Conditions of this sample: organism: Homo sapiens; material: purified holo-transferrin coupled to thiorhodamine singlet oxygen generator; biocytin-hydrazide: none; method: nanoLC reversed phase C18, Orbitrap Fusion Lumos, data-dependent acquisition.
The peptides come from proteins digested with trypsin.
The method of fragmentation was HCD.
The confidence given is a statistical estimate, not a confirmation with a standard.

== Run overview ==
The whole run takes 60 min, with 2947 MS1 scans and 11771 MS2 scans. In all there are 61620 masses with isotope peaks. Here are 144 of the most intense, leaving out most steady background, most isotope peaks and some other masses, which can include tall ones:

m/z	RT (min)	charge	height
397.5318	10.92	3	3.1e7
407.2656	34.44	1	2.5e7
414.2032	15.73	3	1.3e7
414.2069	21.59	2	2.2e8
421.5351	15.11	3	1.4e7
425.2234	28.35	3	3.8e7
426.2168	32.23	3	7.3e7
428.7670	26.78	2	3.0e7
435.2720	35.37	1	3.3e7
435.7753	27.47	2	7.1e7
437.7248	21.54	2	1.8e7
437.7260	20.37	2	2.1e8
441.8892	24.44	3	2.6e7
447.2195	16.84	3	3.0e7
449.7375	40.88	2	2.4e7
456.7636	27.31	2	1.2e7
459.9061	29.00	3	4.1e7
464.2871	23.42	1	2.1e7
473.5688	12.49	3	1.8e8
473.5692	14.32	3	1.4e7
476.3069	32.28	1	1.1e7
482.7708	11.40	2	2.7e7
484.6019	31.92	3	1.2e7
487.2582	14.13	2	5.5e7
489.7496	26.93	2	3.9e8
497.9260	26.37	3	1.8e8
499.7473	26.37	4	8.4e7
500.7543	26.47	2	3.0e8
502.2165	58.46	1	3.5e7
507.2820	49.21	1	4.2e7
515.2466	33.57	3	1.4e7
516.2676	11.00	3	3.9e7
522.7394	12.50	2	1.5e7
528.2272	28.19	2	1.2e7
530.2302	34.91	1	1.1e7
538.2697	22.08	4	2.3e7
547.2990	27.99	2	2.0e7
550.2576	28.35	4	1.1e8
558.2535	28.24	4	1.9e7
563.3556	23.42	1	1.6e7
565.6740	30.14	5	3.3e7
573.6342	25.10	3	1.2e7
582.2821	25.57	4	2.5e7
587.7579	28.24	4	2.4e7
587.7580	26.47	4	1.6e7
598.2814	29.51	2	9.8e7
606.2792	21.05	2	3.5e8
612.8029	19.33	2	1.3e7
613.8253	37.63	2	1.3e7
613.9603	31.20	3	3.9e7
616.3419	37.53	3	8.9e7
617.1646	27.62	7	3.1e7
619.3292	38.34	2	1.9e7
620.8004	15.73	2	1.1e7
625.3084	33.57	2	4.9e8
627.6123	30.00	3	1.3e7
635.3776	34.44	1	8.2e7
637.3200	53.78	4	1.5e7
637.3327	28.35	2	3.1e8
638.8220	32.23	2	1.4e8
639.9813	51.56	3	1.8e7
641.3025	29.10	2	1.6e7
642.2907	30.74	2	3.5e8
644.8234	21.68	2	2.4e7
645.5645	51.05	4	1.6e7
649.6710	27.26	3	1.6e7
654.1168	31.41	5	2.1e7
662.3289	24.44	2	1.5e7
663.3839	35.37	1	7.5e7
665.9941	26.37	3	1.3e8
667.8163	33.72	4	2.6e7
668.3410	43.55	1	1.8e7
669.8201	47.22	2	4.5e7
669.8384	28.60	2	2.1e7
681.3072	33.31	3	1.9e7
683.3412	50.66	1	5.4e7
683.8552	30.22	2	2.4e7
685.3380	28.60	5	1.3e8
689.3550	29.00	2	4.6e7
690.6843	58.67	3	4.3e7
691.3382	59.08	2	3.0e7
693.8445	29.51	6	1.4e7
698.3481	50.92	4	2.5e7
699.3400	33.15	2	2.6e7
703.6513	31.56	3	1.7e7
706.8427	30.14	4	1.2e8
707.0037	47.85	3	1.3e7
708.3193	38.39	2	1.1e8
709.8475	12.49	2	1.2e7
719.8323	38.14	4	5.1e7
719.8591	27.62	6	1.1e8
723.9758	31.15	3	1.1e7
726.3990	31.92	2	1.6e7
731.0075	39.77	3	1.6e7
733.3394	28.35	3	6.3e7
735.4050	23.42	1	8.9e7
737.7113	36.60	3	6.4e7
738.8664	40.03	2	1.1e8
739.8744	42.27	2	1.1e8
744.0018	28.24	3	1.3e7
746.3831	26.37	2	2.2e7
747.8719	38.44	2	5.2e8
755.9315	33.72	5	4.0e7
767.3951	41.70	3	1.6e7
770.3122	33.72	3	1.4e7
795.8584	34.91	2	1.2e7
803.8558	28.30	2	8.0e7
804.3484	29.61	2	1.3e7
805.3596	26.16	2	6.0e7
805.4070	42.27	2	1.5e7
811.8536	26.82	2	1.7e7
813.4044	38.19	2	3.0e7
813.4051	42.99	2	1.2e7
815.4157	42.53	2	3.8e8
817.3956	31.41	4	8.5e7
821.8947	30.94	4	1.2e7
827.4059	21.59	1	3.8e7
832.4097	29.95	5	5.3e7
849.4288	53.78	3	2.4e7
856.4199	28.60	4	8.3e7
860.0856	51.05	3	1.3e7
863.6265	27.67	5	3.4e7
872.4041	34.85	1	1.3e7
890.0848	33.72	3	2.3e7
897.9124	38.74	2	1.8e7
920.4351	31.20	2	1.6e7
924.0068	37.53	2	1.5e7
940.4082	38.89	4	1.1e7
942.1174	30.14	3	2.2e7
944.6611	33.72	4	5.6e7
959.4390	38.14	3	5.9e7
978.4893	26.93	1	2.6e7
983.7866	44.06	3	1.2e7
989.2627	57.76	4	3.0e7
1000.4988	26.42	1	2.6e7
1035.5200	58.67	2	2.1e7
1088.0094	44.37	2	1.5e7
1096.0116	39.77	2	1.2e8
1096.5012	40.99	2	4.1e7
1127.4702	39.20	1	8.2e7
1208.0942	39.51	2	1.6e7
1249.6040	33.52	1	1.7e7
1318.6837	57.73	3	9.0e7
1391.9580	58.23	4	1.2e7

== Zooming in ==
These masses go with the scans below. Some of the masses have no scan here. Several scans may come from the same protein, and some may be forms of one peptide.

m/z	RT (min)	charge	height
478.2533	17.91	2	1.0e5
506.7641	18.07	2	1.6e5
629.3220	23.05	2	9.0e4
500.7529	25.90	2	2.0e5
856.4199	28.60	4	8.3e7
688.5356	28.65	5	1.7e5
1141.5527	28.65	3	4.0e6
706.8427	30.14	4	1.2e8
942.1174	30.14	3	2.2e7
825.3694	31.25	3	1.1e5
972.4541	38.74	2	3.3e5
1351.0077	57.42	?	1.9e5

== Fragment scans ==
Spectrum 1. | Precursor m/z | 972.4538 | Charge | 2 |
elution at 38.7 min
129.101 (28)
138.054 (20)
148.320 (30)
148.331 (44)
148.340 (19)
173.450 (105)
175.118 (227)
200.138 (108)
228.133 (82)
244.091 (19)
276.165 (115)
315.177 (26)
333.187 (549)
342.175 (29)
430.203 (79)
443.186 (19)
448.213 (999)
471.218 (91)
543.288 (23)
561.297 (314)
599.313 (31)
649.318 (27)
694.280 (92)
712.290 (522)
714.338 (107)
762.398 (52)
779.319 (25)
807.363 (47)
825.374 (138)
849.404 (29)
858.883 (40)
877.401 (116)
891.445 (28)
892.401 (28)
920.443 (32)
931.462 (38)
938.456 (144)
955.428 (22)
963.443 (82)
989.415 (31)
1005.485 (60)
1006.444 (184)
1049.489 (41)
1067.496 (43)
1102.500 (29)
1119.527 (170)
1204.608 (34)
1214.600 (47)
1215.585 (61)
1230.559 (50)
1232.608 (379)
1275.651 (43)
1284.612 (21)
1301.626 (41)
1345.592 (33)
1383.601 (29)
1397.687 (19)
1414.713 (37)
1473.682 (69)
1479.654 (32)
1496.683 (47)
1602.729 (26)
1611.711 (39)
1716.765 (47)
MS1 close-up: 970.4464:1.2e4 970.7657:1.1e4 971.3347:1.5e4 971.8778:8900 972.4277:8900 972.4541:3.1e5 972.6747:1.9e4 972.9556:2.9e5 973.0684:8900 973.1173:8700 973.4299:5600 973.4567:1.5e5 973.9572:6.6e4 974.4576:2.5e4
Best match: NLNEKDYELLC(triox)LDGTR (very likely)
From: Serotransferrin (TF, P02787)
Identified fragments: 175.118 = y1, 276.165 = y2, 333.187 = y3, 448.213 = y4, 561.297 = y5, 712.290 = y6, 825.374 = y7, 938.456 = y8, 1067.496 = y9, 1230.559 = y10, 1345.592 = y11, 1473.682 = y12, 1602.729 = y13, 1716.765 = y14, 858.883 = y14^2, 228.133 = b2, 342.175 = b3, 471.218 = b4, 599.313 = b5, 714.338 = b6, 877.401 = b7, 1006.444 = b8, 1119.527 = b9, 1232.608 = b10, 1383.601 = b11, 1496.683 = b12, 1611.711 = b13, 315.177 = y3-H2O, 430.203 = y4-H2O, 543.288 = y5-H2O, 694.280 = y6-H2O, 807.363 = y7-H2O, 920.443 = y8-H2O, 1049.489 = y9-H2O, 989.415 = b8-NH3, 1102.500 = b9-NH3, 1214.600 = b10-H2O, 1215.585 = b10-NH3, 1479.654 = b12-NH3, 200.138 = a2, 849.404 = a7, 1204.608 = a10, 963.443 = precursor-H2O^2, 244.091 = internal NE

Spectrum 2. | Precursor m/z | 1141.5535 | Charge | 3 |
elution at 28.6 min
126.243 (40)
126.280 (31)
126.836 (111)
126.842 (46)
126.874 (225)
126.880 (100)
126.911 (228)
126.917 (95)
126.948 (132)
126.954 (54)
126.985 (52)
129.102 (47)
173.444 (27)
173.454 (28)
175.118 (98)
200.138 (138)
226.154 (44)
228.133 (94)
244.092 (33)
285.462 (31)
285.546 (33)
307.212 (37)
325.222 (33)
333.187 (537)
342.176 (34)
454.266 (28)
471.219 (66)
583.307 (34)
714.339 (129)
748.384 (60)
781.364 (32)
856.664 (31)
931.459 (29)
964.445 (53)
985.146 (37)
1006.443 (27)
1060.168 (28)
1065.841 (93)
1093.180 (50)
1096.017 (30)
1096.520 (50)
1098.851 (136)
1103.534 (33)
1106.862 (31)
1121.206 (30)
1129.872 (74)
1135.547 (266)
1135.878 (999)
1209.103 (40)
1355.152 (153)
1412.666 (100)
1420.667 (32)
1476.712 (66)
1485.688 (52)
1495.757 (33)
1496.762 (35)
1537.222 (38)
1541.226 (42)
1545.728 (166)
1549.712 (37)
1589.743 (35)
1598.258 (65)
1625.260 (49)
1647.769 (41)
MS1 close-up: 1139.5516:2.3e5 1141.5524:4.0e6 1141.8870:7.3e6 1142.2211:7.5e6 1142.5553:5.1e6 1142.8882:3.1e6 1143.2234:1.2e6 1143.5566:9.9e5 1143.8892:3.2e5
Best match: NLNEKDYELLCLDGTRKP(ox)VEEYANCHLAR (long shot); alternatively NLNEKDYELLCLDGTRKPVEEYANCH(ox)LAR (long shot)
From: Serotransferrin (TF, P02787), if the peptide is right
Identified fragments, assuming the first: 175.118 = y1, 1545.728 = y13, 1096.017 = y19^2, 1209.103 = y21^2, 1355.152 = y23^2, 1476.712 = y25^2, 1541.226 = y26^2, 1598.258 = y27^2, 1065.841 = y27^3, 1103.534 = y28^3, 228.133 = b2, 342.176 = b3, 471.219 = b4, 714.339 = b6, 1006.443 = b8, 1412.666 = b24^2, 1589.743 = y27-NH3^2, 200.138 = a2, 1135.547 = precursor-H2O^3, 1135.878 = precursor-NH3^3, 244.092 = internal NE, 1096.520 = y19^2 iso1

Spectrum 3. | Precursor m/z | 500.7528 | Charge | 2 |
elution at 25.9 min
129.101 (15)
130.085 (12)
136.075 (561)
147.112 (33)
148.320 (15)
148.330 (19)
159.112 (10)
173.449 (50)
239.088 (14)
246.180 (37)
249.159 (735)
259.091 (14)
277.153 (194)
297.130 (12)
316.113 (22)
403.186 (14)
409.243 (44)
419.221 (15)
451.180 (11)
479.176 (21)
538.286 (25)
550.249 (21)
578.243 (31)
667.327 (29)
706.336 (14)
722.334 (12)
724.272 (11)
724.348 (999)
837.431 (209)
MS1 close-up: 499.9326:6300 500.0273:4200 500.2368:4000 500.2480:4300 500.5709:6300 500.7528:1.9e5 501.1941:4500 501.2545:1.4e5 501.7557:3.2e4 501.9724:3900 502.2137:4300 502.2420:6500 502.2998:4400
Best match: YLGEEYVK (near certain)
From: Serotransferrin (TF, P02787)
Identified fragments: 147.112 = y1, 246.180 = y2, 409.243 = y3, 538.286 = y4, 667.327 = y5, 724.348 = y6, 837.431 = y7, 419.221 = y7^2, 277.153 = b2, 129.101 = y1-H2O, 130.085 = y1-NH3, 706.336 = y6-H2O, 249.159 = a2, 259.091 = internal EE, 316.113 = internal GEE, 479.176 = internal GEEY, 136.075 = Imm-Y

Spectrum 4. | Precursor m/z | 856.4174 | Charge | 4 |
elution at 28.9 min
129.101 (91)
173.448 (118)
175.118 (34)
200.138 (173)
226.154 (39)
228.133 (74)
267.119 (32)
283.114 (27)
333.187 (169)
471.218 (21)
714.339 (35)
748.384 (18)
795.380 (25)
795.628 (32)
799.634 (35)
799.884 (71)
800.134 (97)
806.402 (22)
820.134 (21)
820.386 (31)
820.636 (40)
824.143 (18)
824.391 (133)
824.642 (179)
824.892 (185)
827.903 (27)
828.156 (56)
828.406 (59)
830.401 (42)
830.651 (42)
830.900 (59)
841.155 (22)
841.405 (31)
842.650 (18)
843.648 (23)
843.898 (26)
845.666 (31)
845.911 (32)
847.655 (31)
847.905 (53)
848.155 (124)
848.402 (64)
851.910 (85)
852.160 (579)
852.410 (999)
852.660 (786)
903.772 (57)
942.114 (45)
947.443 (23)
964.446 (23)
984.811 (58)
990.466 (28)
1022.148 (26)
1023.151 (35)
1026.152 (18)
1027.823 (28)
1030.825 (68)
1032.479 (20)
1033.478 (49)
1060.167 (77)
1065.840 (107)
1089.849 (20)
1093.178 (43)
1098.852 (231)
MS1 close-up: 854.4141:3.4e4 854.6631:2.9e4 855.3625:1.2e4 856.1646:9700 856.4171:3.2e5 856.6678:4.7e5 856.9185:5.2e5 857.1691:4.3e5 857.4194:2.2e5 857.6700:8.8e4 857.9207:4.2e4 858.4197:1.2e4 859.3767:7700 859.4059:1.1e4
Best match: NLNEKDYELLCLDGTRKP(ox)VEEYANCHLAR (long shot)
From: Serotransferrin (TF, P02787), if the peptide is right
Identified fragments: 175.118 = y1, 947.443 = y8, 806.402 = y21^3, 903.772 = y23^3, 984.811 = y25^3, 1027.823 = y26^3, 1065.840 = y27^3, 799.634 = y27^4, 827.903 = y28^4, 228.133 = b2, 471.218 = b4, 714.339 = b6, 942.114 = b24^3, 200.138 = a2, 851.910 = precursor-H2O^4, 852.160 = precursor-NH3^4, 799.884 = y27^4 iso1, 800.134 = y27^4 iso2, 828.156 = y28^4 iso1, 828.406 = y28^4 iso2, 852.410 = precursor-NH3^4 iso1, 852.660 = precursor-NH3^4 iso2

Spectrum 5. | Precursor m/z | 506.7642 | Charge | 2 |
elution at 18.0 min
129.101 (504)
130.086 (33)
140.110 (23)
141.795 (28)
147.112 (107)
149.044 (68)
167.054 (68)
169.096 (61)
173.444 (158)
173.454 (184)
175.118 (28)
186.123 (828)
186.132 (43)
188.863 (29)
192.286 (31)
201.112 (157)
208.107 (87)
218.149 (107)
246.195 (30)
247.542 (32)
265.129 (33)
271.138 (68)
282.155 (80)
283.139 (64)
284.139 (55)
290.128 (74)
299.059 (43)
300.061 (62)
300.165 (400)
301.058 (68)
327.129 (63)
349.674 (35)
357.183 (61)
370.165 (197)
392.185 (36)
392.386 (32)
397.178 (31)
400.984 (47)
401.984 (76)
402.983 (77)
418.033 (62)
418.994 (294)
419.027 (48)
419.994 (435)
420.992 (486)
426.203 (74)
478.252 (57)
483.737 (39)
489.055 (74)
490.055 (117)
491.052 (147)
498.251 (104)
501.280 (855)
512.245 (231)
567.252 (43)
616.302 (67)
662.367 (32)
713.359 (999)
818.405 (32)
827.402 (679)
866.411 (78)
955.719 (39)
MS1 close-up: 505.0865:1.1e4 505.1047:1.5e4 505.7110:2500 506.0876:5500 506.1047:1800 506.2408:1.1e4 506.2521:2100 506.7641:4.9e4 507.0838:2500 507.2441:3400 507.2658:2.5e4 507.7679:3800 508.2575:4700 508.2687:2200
Best match: GKNPDPWAK (near certain)
From: Serotransferrin (TF, P02787)
Identified fragments: 147.112 = y1, 218.149 = y2, 501.280 = y4, 616.302 = y5, 713.359 = y6, 357.183 = y6^2, 827.402 = y7, 478.252 = y8^2, 186.123 = b2, 300.165 = b3, 512.245 = b5, 866.411 = b8, 129.101 = y1-H2O, 130.086 = y1-NH3, 169.096 = b2-NH3, 282.155 = b3-H2O, 283.139 = b3-NH3, 498.251 = precursor-NH3^2, 284.139 = internal PW, 327.129 = internal NPD, 567.252 = internal PDPWA

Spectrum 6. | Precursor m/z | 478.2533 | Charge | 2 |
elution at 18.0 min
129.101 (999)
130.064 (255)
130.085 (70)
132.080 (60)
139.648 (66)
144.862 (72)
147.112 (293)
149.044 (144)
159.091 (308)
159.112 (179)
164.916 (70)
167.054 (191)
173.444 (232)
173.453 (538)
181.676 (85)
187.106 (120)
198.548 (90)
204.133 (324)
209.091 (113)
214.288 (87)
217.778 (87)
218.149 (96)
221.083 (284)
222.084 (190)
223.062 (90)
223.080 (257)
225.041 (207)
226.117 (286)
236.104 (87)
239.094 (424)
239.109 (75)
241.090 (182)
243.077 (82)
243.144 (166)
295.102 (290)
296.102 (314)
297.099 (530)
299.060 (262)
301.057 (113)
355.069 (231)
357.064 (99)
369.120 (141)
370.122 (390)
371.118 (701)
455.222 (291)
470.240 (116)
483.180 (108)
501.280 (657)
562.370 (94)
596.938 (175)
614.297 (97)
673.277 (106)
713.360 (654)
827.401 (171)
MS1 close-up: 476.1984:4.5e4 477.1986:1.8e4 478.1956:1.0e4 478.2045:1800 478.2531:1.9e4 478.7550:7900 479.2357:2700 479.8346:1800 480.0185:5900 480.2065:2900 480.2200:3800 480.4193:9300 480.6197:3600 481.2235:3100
Against scan 5, the neutral mass is about 57.02 Da lighter. Shared peaks include scan 5's y1, y2, y4, y6 and y7. Moved by the same mass: that scan's b3 to 243.144 (b2 here), b5 to 455.222 (b4 here).
Best match: KNPDPWAK (near certain)
From: Serotransferrin (TF, P02787)
Identified fragments: 147.112 = y1, 218.149 = y2, 501.280 = y4, 713.360 = y6, 827.401 = y7, 243.144 = b2, 455.222 = b4, 129.101 = y1-H2O, 130.085 = y1-NH3, 226.117 = b2-NH3, 159.091 = Imm-W

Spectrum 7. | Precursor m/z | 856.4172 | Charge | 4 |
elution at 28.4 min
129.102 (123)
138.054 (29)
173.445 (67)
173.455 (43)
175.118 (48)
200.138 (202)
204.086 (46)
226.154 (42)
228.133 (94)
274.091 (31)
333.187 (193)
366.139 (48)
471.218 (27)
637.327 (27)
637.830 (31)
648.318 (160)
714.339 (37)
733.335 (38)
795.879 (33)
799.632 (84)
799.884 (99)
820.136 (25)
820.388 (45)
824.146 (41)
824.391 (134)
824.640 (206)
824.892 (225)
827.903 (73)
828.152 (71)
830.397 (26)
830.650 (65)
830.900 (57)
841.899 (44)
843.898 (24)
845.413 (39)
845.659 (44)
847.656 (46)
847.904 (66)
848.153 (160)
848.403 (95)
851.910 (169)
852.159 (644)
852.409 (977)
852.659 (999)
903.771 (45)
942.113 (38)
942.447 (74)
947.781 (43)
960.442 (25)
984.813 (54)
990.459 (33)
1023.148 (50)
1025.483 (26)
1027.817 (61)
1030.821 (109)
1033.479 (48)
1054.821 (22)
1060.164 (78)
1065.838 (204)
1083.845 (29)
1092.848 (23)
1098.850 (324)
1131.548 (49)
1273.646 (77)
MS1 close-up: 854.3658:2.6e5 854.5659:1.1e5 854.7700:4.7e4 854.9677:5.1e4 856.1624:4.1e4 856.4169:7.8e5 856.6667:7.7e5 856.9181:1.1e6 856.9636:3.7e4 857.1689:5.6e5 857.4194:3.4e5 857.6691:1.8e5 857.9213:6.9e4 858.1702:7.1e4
Best match: unknown

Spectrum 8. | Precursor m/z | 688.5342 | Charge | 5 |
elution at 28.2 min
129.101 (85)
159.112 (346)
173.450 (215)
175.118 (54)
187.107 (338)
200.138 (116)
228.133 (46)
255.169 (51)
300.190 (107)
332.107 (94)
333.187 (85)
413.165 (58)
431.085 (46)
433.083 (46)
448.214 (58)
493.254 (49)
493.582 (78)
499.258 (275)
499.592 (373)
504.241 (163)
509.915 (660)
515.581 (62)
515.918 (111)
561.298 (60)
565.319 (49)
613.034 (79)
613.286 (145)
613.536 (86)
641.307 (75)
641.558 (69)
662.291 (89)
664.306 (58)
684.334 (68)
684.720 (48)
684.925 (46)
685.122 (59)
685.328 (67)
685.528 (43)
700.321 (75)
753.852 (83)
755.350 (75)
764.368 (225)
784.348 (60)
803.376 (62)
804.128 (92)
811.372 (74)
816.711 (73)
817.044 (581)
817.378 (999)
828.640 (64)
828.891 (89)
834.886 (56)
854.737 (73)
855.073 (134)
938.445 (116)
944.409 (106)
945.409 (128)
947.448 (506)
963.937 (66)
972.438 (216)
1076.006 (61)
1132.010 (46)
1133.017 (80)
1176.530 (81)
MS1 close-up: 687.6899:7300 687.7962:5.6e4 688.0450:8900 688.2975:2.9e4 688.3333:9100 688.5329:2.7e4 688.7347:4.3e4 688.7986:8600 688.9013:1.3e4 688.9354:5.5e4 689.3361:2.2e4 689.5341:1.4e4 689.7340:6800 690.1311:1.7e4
Best match: unassigned

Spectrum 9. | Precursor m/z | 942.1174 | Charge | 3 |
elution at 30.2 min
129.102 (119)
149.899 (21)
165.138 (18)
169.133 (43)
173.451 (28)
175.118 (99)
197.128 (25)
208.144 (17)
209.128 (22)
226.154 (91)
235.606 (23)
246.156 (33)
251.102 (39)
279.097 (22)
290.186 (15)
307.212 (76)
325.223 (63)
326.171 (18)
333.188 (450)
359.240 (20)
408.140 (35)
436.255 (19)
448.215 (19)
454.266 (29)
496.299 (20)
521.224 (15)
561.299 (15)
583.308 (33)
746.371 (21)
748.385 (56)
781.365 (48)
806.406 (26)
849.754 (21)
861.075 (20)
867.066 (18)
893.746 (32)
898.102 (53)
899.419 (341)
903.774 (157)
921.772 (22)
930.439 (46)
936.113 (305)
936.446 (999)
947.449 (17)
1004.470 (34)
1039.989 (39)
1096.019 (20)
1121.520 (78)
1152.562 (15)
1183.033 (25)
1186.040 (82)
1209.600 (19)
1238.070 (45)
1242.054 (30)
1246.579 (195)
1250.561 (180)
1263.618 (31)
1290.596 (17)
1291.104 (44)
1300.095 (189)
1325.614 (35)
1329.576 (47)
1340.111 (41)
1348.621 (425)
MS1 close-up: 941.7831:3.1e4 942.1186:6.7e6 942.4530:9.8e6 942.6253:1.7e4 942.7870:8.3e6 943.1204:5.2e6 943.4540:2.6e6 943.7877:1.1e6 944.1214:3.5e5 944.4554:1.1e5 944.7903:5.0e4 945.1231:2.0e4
Best match: DYELLCLDGTRKP(ox)VEEYANCHLAR (long shot)
From: Serotransferrin (TF, P02787), if the peptide is right
Identified fragments: 175.118 = y1, 246.156 = y2, 359.240 = y3, 496.299 = y4, 947.449 = y8, 1096.019 = y19^2, 1152.562 = y20^2, 806.406 = y21^3, 903.774 = y23^3, 279.097 = b2, 408.140 = b3, 521.224 = b4, 1325.614 = b23^2, 251.102 = a2, 936.113 = precursor-H2O^3, 936.446 = precursor-NH3^3

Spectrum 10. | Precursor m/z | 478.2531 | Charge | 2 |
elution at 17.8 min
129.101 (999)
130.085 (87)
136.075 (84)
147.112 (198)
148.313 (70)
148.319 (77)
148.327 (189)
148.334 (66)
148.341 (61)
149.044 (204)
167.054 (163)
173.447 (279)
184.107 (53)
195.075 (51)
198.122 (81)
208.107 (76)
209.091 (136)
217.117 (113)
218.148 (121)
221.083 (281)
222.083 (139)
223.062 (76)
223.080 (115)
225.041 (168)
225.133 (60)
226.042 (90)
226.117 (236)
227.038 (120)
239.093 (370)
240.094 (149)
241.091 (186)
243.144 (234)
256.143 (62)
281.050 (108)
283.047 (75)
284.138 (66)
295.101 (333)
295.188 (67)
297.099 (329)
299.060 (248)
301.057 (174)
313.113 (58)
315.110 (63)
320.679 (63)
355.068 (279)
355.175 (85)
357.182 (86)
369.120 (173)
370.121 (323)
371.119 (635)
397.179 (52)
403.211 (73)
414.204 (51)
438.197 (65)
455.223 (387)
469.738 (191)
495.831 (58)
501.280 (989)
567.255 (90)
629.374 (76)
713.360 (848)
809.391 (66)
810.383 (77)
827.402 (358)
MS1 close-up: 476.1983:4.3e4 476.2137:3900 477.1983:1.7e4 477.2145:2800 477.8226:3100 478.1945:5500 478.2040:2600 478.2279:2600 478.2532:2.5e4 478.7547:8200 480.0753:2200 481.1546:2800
The same precursor as scan 6 and at about the same time. The peaks in common include that scan's b2, b4, y1, y2, y4, y6 and y7.
Best match: KNPDPWAK (near certain)
From: Serotransferrin (TF, P02787)
Identified fragments: 147.112 = y1, 218.148 = y2, 501.280 = y4, 713.360 = y6, 357.182 = y6^2, 827.402 = y7, 414.204 = y7^2, 243.144 = b2, 455.223 = b4, 809.391 = b7, 129.101 = y1-H2O, 130.085 = y1-NH3, 225.133 = b2-H2O, 226.117 = b2-NH3, 438.197 = b4-NH3, 469.738 = precursor-NH3^2, 355.175 = internal PWA, 567.255 = internal PDPWA

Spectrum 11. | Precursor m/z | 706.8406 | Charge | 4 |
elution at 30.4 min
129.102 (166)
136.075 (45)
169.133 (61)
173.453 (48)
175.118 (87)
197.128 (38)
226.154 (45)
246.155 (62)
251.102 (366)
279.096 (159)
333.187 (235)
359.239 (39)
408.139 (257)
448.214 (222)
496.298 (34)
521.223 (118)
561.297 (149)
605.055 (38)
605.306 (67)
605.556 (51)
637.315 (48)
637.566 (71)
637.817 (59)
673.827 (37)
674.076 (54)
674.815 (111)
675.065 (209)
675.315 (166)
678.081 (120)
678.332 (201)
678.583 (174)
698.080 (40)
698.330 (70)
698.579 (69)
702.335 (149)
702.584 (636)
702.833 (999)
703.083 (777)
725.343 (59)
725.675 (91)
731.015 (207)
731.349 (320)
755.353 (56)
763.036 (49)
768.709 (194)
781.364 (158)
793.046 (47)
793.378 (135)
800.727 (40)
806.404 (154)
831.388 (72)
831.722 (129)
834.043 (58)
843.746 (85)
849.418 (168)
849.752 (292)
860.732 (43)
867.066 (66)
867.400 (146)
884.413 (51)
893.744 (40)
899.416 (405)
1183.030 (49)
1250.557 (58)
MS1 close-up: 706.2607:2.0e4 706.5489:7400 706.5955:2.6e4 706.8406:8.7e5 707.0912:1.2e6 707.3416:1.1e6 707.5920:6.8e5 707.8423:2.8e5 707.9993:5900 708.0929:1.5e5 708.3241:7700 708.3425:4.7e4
Best match: DYELLCLDGTRKP(ox)VEEYANCHLAR (long shot)
From: Serotransferrin (TF, P02787), if the peptide is right
Identified fragments: 175.118 = y1, 246.155 = y2, 359.239 = y3, 496.298 = y4, 731.015 = y19^3, 768.709 = y20^3, 806.404 = y21^3, 605.055 = y21^4, 849.418 = y22^3, 637.315 = y22^4, 678.081 = y23^4, 279.096 = b2, 408.139 = b3, 521.223 = b4, 251.102 = a2, 702.335 = precursor-H2O^4, 702.584 = precursor-NH3^4, 136.075 = Imm-Y, 605.306 = y21^4 iso1, 605.556 = y21^4 iso2, 637.566 = y22^4 iso1, 637.817 = y22^4 iso2, 678.332 = y23^4 iso1, 678.583 = y23^4 iso2, 702.833 = precursor-NH3^4 iso1, 703.083 = precursor-NH3^4 iso2, 731.349 = y19^3 iso1, 849.752 = y22^3 iso1

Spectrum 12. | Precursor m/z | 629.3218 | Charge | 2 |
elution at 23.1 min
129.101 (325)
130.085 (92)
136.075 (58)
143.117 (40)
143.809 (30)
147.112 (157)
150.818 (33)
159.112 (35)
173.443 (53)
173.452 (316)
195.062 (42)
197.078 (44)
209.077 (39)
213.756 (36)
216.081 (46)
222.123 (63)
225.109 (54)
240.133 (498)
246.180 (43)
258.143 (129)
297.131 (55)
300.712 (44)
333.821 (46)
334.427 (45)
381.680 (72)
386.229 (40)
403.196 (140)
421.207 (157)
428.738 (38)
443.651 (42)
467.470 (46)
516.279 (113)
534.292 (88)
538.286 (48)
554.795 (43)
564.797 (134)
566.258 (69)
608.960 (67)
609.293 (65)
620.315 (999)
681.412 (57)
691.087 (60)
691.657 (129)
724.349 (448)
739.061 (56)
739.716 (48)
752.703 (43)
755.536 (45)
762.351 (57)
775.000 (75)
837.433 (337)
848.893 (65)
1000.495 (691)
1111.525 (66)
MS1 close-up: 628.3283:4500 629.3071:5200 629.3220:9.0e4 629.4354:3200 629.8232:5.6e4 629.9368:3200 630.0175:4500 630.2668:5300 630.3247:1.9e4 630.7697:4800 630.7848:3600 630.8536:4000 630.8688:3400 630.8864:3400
Against scan 3, this peptide measures about 257.14 Da heavier. Recurring here: that scan's y1, y2, y4, y6 and y7. Shifted by that mass: scan 3's b2 to 534.292 (b4 here).
Best match: EKYLGEEYVK (near certain)
From: Serotransferrin (TF, P02787)
Identified fragments: 147.112 = y1, 246.180 = y2, 538.286 = y4, 724.349 = y6, 837.433 = y7, 1000.495 = y8, 564.797 = y9^2, 258.143 = b2, 421.207 = b3, 534.292 = b4, 1111.525 = b9, 129.101 = y1-H2O, 130.085 = y1-NH3, 240.133 = b2-H2O, 403.196 = b3-H2O, 516.279 = b4-H2O, 620.315 = precursor-H2O^2, 136.075 = Imm-Y

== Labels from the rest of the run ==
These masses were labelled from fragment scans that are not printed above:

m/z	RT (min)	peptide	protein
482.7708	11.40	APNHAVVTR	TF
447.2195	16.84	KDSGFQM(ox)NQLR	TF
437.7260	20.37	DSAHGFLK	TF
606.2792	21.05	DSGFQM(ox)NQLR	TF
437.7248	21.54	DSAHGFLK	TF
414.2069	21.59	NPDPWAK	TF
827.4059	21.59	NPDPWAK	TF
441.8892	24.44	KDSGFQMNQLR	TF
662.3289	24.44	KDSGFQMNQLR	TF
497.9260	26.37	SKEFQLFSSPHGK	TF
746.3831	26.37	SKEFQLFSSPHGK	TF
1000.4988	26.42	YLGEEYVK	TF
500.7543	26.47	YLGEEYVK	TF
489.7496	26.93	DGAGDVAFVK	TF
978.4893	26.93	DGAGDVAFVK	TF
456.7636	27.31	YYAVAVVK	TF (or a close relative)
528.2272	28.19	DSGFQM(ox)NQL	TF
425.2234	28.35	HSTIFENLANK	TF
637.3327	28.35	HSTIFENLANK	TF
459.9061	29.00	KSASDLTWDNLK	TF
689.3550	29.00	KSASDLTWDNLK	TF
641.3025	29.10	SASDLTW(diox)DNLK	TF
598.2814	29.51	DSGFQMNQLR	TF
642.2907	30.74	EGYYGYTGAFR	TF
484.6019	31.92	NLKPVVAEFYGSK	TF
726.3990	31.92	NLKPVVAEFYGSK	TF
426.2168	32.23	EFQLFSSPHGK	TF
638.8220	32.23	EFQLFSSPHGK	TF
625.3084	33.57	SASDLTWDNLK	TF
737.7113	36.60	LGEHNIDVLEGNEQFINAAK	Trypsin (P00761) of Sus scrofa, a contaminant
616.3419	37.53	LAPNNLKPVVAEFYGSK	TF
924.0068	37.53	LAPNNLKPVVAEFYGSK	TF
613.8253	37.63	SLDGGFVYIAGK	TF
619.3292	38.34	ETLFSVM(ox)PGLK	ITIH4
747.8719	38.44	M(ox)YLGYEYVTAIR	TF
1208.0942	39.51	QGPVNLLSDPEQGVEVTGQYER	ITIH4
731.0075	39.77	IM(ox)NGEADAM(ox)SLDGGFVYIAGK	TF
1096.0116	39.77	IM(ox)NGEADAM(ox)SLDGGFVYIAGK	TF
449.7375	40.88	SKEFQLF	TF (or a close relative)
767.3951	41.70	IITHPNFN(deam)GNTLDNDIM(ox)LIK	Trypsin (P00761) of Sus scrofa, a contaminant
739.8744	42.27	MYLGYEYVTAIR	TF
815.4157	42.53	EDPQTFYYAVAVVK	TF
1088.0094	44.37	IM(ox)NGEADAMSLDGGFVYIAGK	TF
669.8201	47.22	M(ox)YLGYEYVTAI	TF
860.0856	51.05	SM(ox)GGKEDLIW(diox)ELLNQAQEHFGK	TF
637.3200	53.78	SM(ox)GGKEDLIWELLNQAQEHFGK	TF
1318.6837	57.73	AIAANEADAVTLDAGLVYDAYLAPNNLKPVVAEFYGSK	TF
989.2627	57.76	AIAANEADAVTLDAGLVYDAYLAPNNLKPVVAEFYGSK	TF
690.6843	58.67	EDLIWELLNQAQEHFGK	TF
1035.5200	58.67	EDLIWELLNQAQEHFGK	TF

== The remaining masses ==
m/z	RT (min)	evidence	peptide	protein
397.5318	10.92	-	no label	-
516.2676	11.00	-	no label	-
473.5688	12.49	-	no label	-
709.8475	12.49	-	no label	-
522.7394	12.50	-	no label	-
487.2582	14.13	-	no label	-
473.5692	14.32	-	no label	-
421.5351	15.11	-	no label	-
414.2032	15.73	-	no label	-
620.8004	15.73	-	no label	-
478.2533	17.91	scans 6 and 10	KNPDPWAK	TF
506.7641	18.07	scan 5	GKNPDPWAK	TF
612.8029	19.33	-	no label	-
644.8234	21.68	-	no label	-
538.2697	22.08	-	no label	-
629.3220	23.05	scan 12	EKYLGEEYVK	TF
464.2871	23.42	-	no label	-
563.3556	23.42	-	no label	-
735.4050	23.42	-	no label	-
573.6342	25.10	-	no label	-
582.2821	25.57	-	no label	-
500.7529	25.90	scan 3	YLGEEYVK	TF
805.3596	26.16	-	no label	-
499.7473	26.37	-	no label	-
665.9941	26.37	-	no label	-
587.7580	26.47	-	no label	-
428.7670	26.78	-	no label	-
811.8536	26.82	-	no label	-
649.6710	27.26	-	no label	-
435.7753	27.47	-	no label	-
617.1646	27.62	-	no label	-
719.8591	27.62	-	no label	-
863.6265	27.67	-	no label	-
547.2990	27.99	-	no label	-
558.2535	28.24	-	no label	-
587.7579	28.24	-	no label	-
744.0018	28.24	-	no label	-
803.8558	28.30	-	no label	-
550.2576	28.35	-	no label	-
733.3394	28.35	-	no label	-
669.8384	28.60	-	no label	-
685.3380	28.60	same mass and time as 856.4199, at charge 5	NLNEKDYELLCLDGTRKP(ox)VEEYANCHLAR (only a guess)	TF, if the peptide is right
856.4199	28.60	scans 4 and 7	NLNEKDYELLCLDGTRKP(ox)VEEYANCHLAR (only a guess)	TF, if the peptide is right
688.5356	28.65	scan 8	no label	-
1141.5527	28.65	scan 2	NLNEKDYELLCLDGTRKP(ox)VEEYANCHLAR (only a guess)	TF, if the peptide is right
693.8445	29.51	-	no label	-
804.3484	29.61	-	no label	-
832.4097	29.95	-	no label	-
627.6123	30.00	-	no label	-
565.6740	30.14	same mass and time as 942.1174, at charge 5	DYELLCLDGTRKP(ox)VEEYANCHLAR (only a guess)	TF, if the peptide is right
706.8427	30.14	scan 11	DYELLCLDGTRKP(ox)VEEYANCHLAR (only a guess)	TF, if the peptide is right
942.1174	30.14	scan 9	DYELLCLDGTRKP(ox)VEEYANCHLAR (only a guess)	TF, if the peptide is right
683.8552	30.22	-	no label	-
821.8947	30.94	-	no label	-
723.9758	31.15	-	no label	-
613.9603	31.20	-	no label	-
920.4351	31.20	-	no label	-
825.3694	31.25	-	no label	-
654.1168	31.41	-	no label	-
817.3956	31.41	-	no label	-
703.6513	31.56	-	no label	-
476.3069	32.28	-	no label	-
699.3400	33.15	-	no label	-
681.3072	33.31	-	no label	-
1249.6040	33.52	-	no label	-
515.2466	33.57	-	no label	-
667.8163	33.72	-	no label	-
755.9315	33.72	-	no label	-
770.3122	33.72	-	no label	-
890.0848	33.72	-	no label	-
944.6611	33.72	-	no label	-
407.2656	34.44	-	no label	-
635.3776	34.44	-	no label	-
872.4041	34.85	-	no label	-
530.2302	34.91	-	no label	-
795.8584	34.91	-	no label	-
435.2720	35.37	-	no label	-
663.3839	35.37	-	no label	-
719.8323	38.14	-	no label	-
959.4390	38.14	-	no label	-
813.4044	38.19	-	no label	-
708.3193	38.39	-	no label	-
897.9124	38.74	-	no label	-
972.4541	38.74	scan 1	NLNEKDYELLC(triox)LDGTR	TF
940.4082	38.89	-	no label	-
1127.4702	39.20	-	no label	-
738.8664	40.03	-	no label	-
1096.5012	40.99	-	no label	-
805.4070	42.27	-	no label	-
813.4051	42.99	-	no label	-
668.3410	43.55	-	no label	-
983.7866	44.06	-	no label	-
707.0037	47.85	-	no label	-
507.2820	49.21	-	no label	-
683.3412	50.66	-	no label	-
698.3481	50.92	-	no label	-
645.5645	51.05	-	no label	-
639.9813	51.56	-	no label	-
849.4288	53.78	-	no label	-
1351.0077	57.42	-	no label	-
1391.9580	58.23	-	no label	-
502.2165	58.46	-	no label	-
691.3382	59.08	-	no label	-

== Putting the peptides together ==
- Scans 1, 3, 5, 6, 10 and 12: 5 peptides of Serotransferrin (TF, P02787). These scans cover residues 563-587 and 667-676 of its 698 residues. Scans 2, 4, 9 and 11 may belong here too.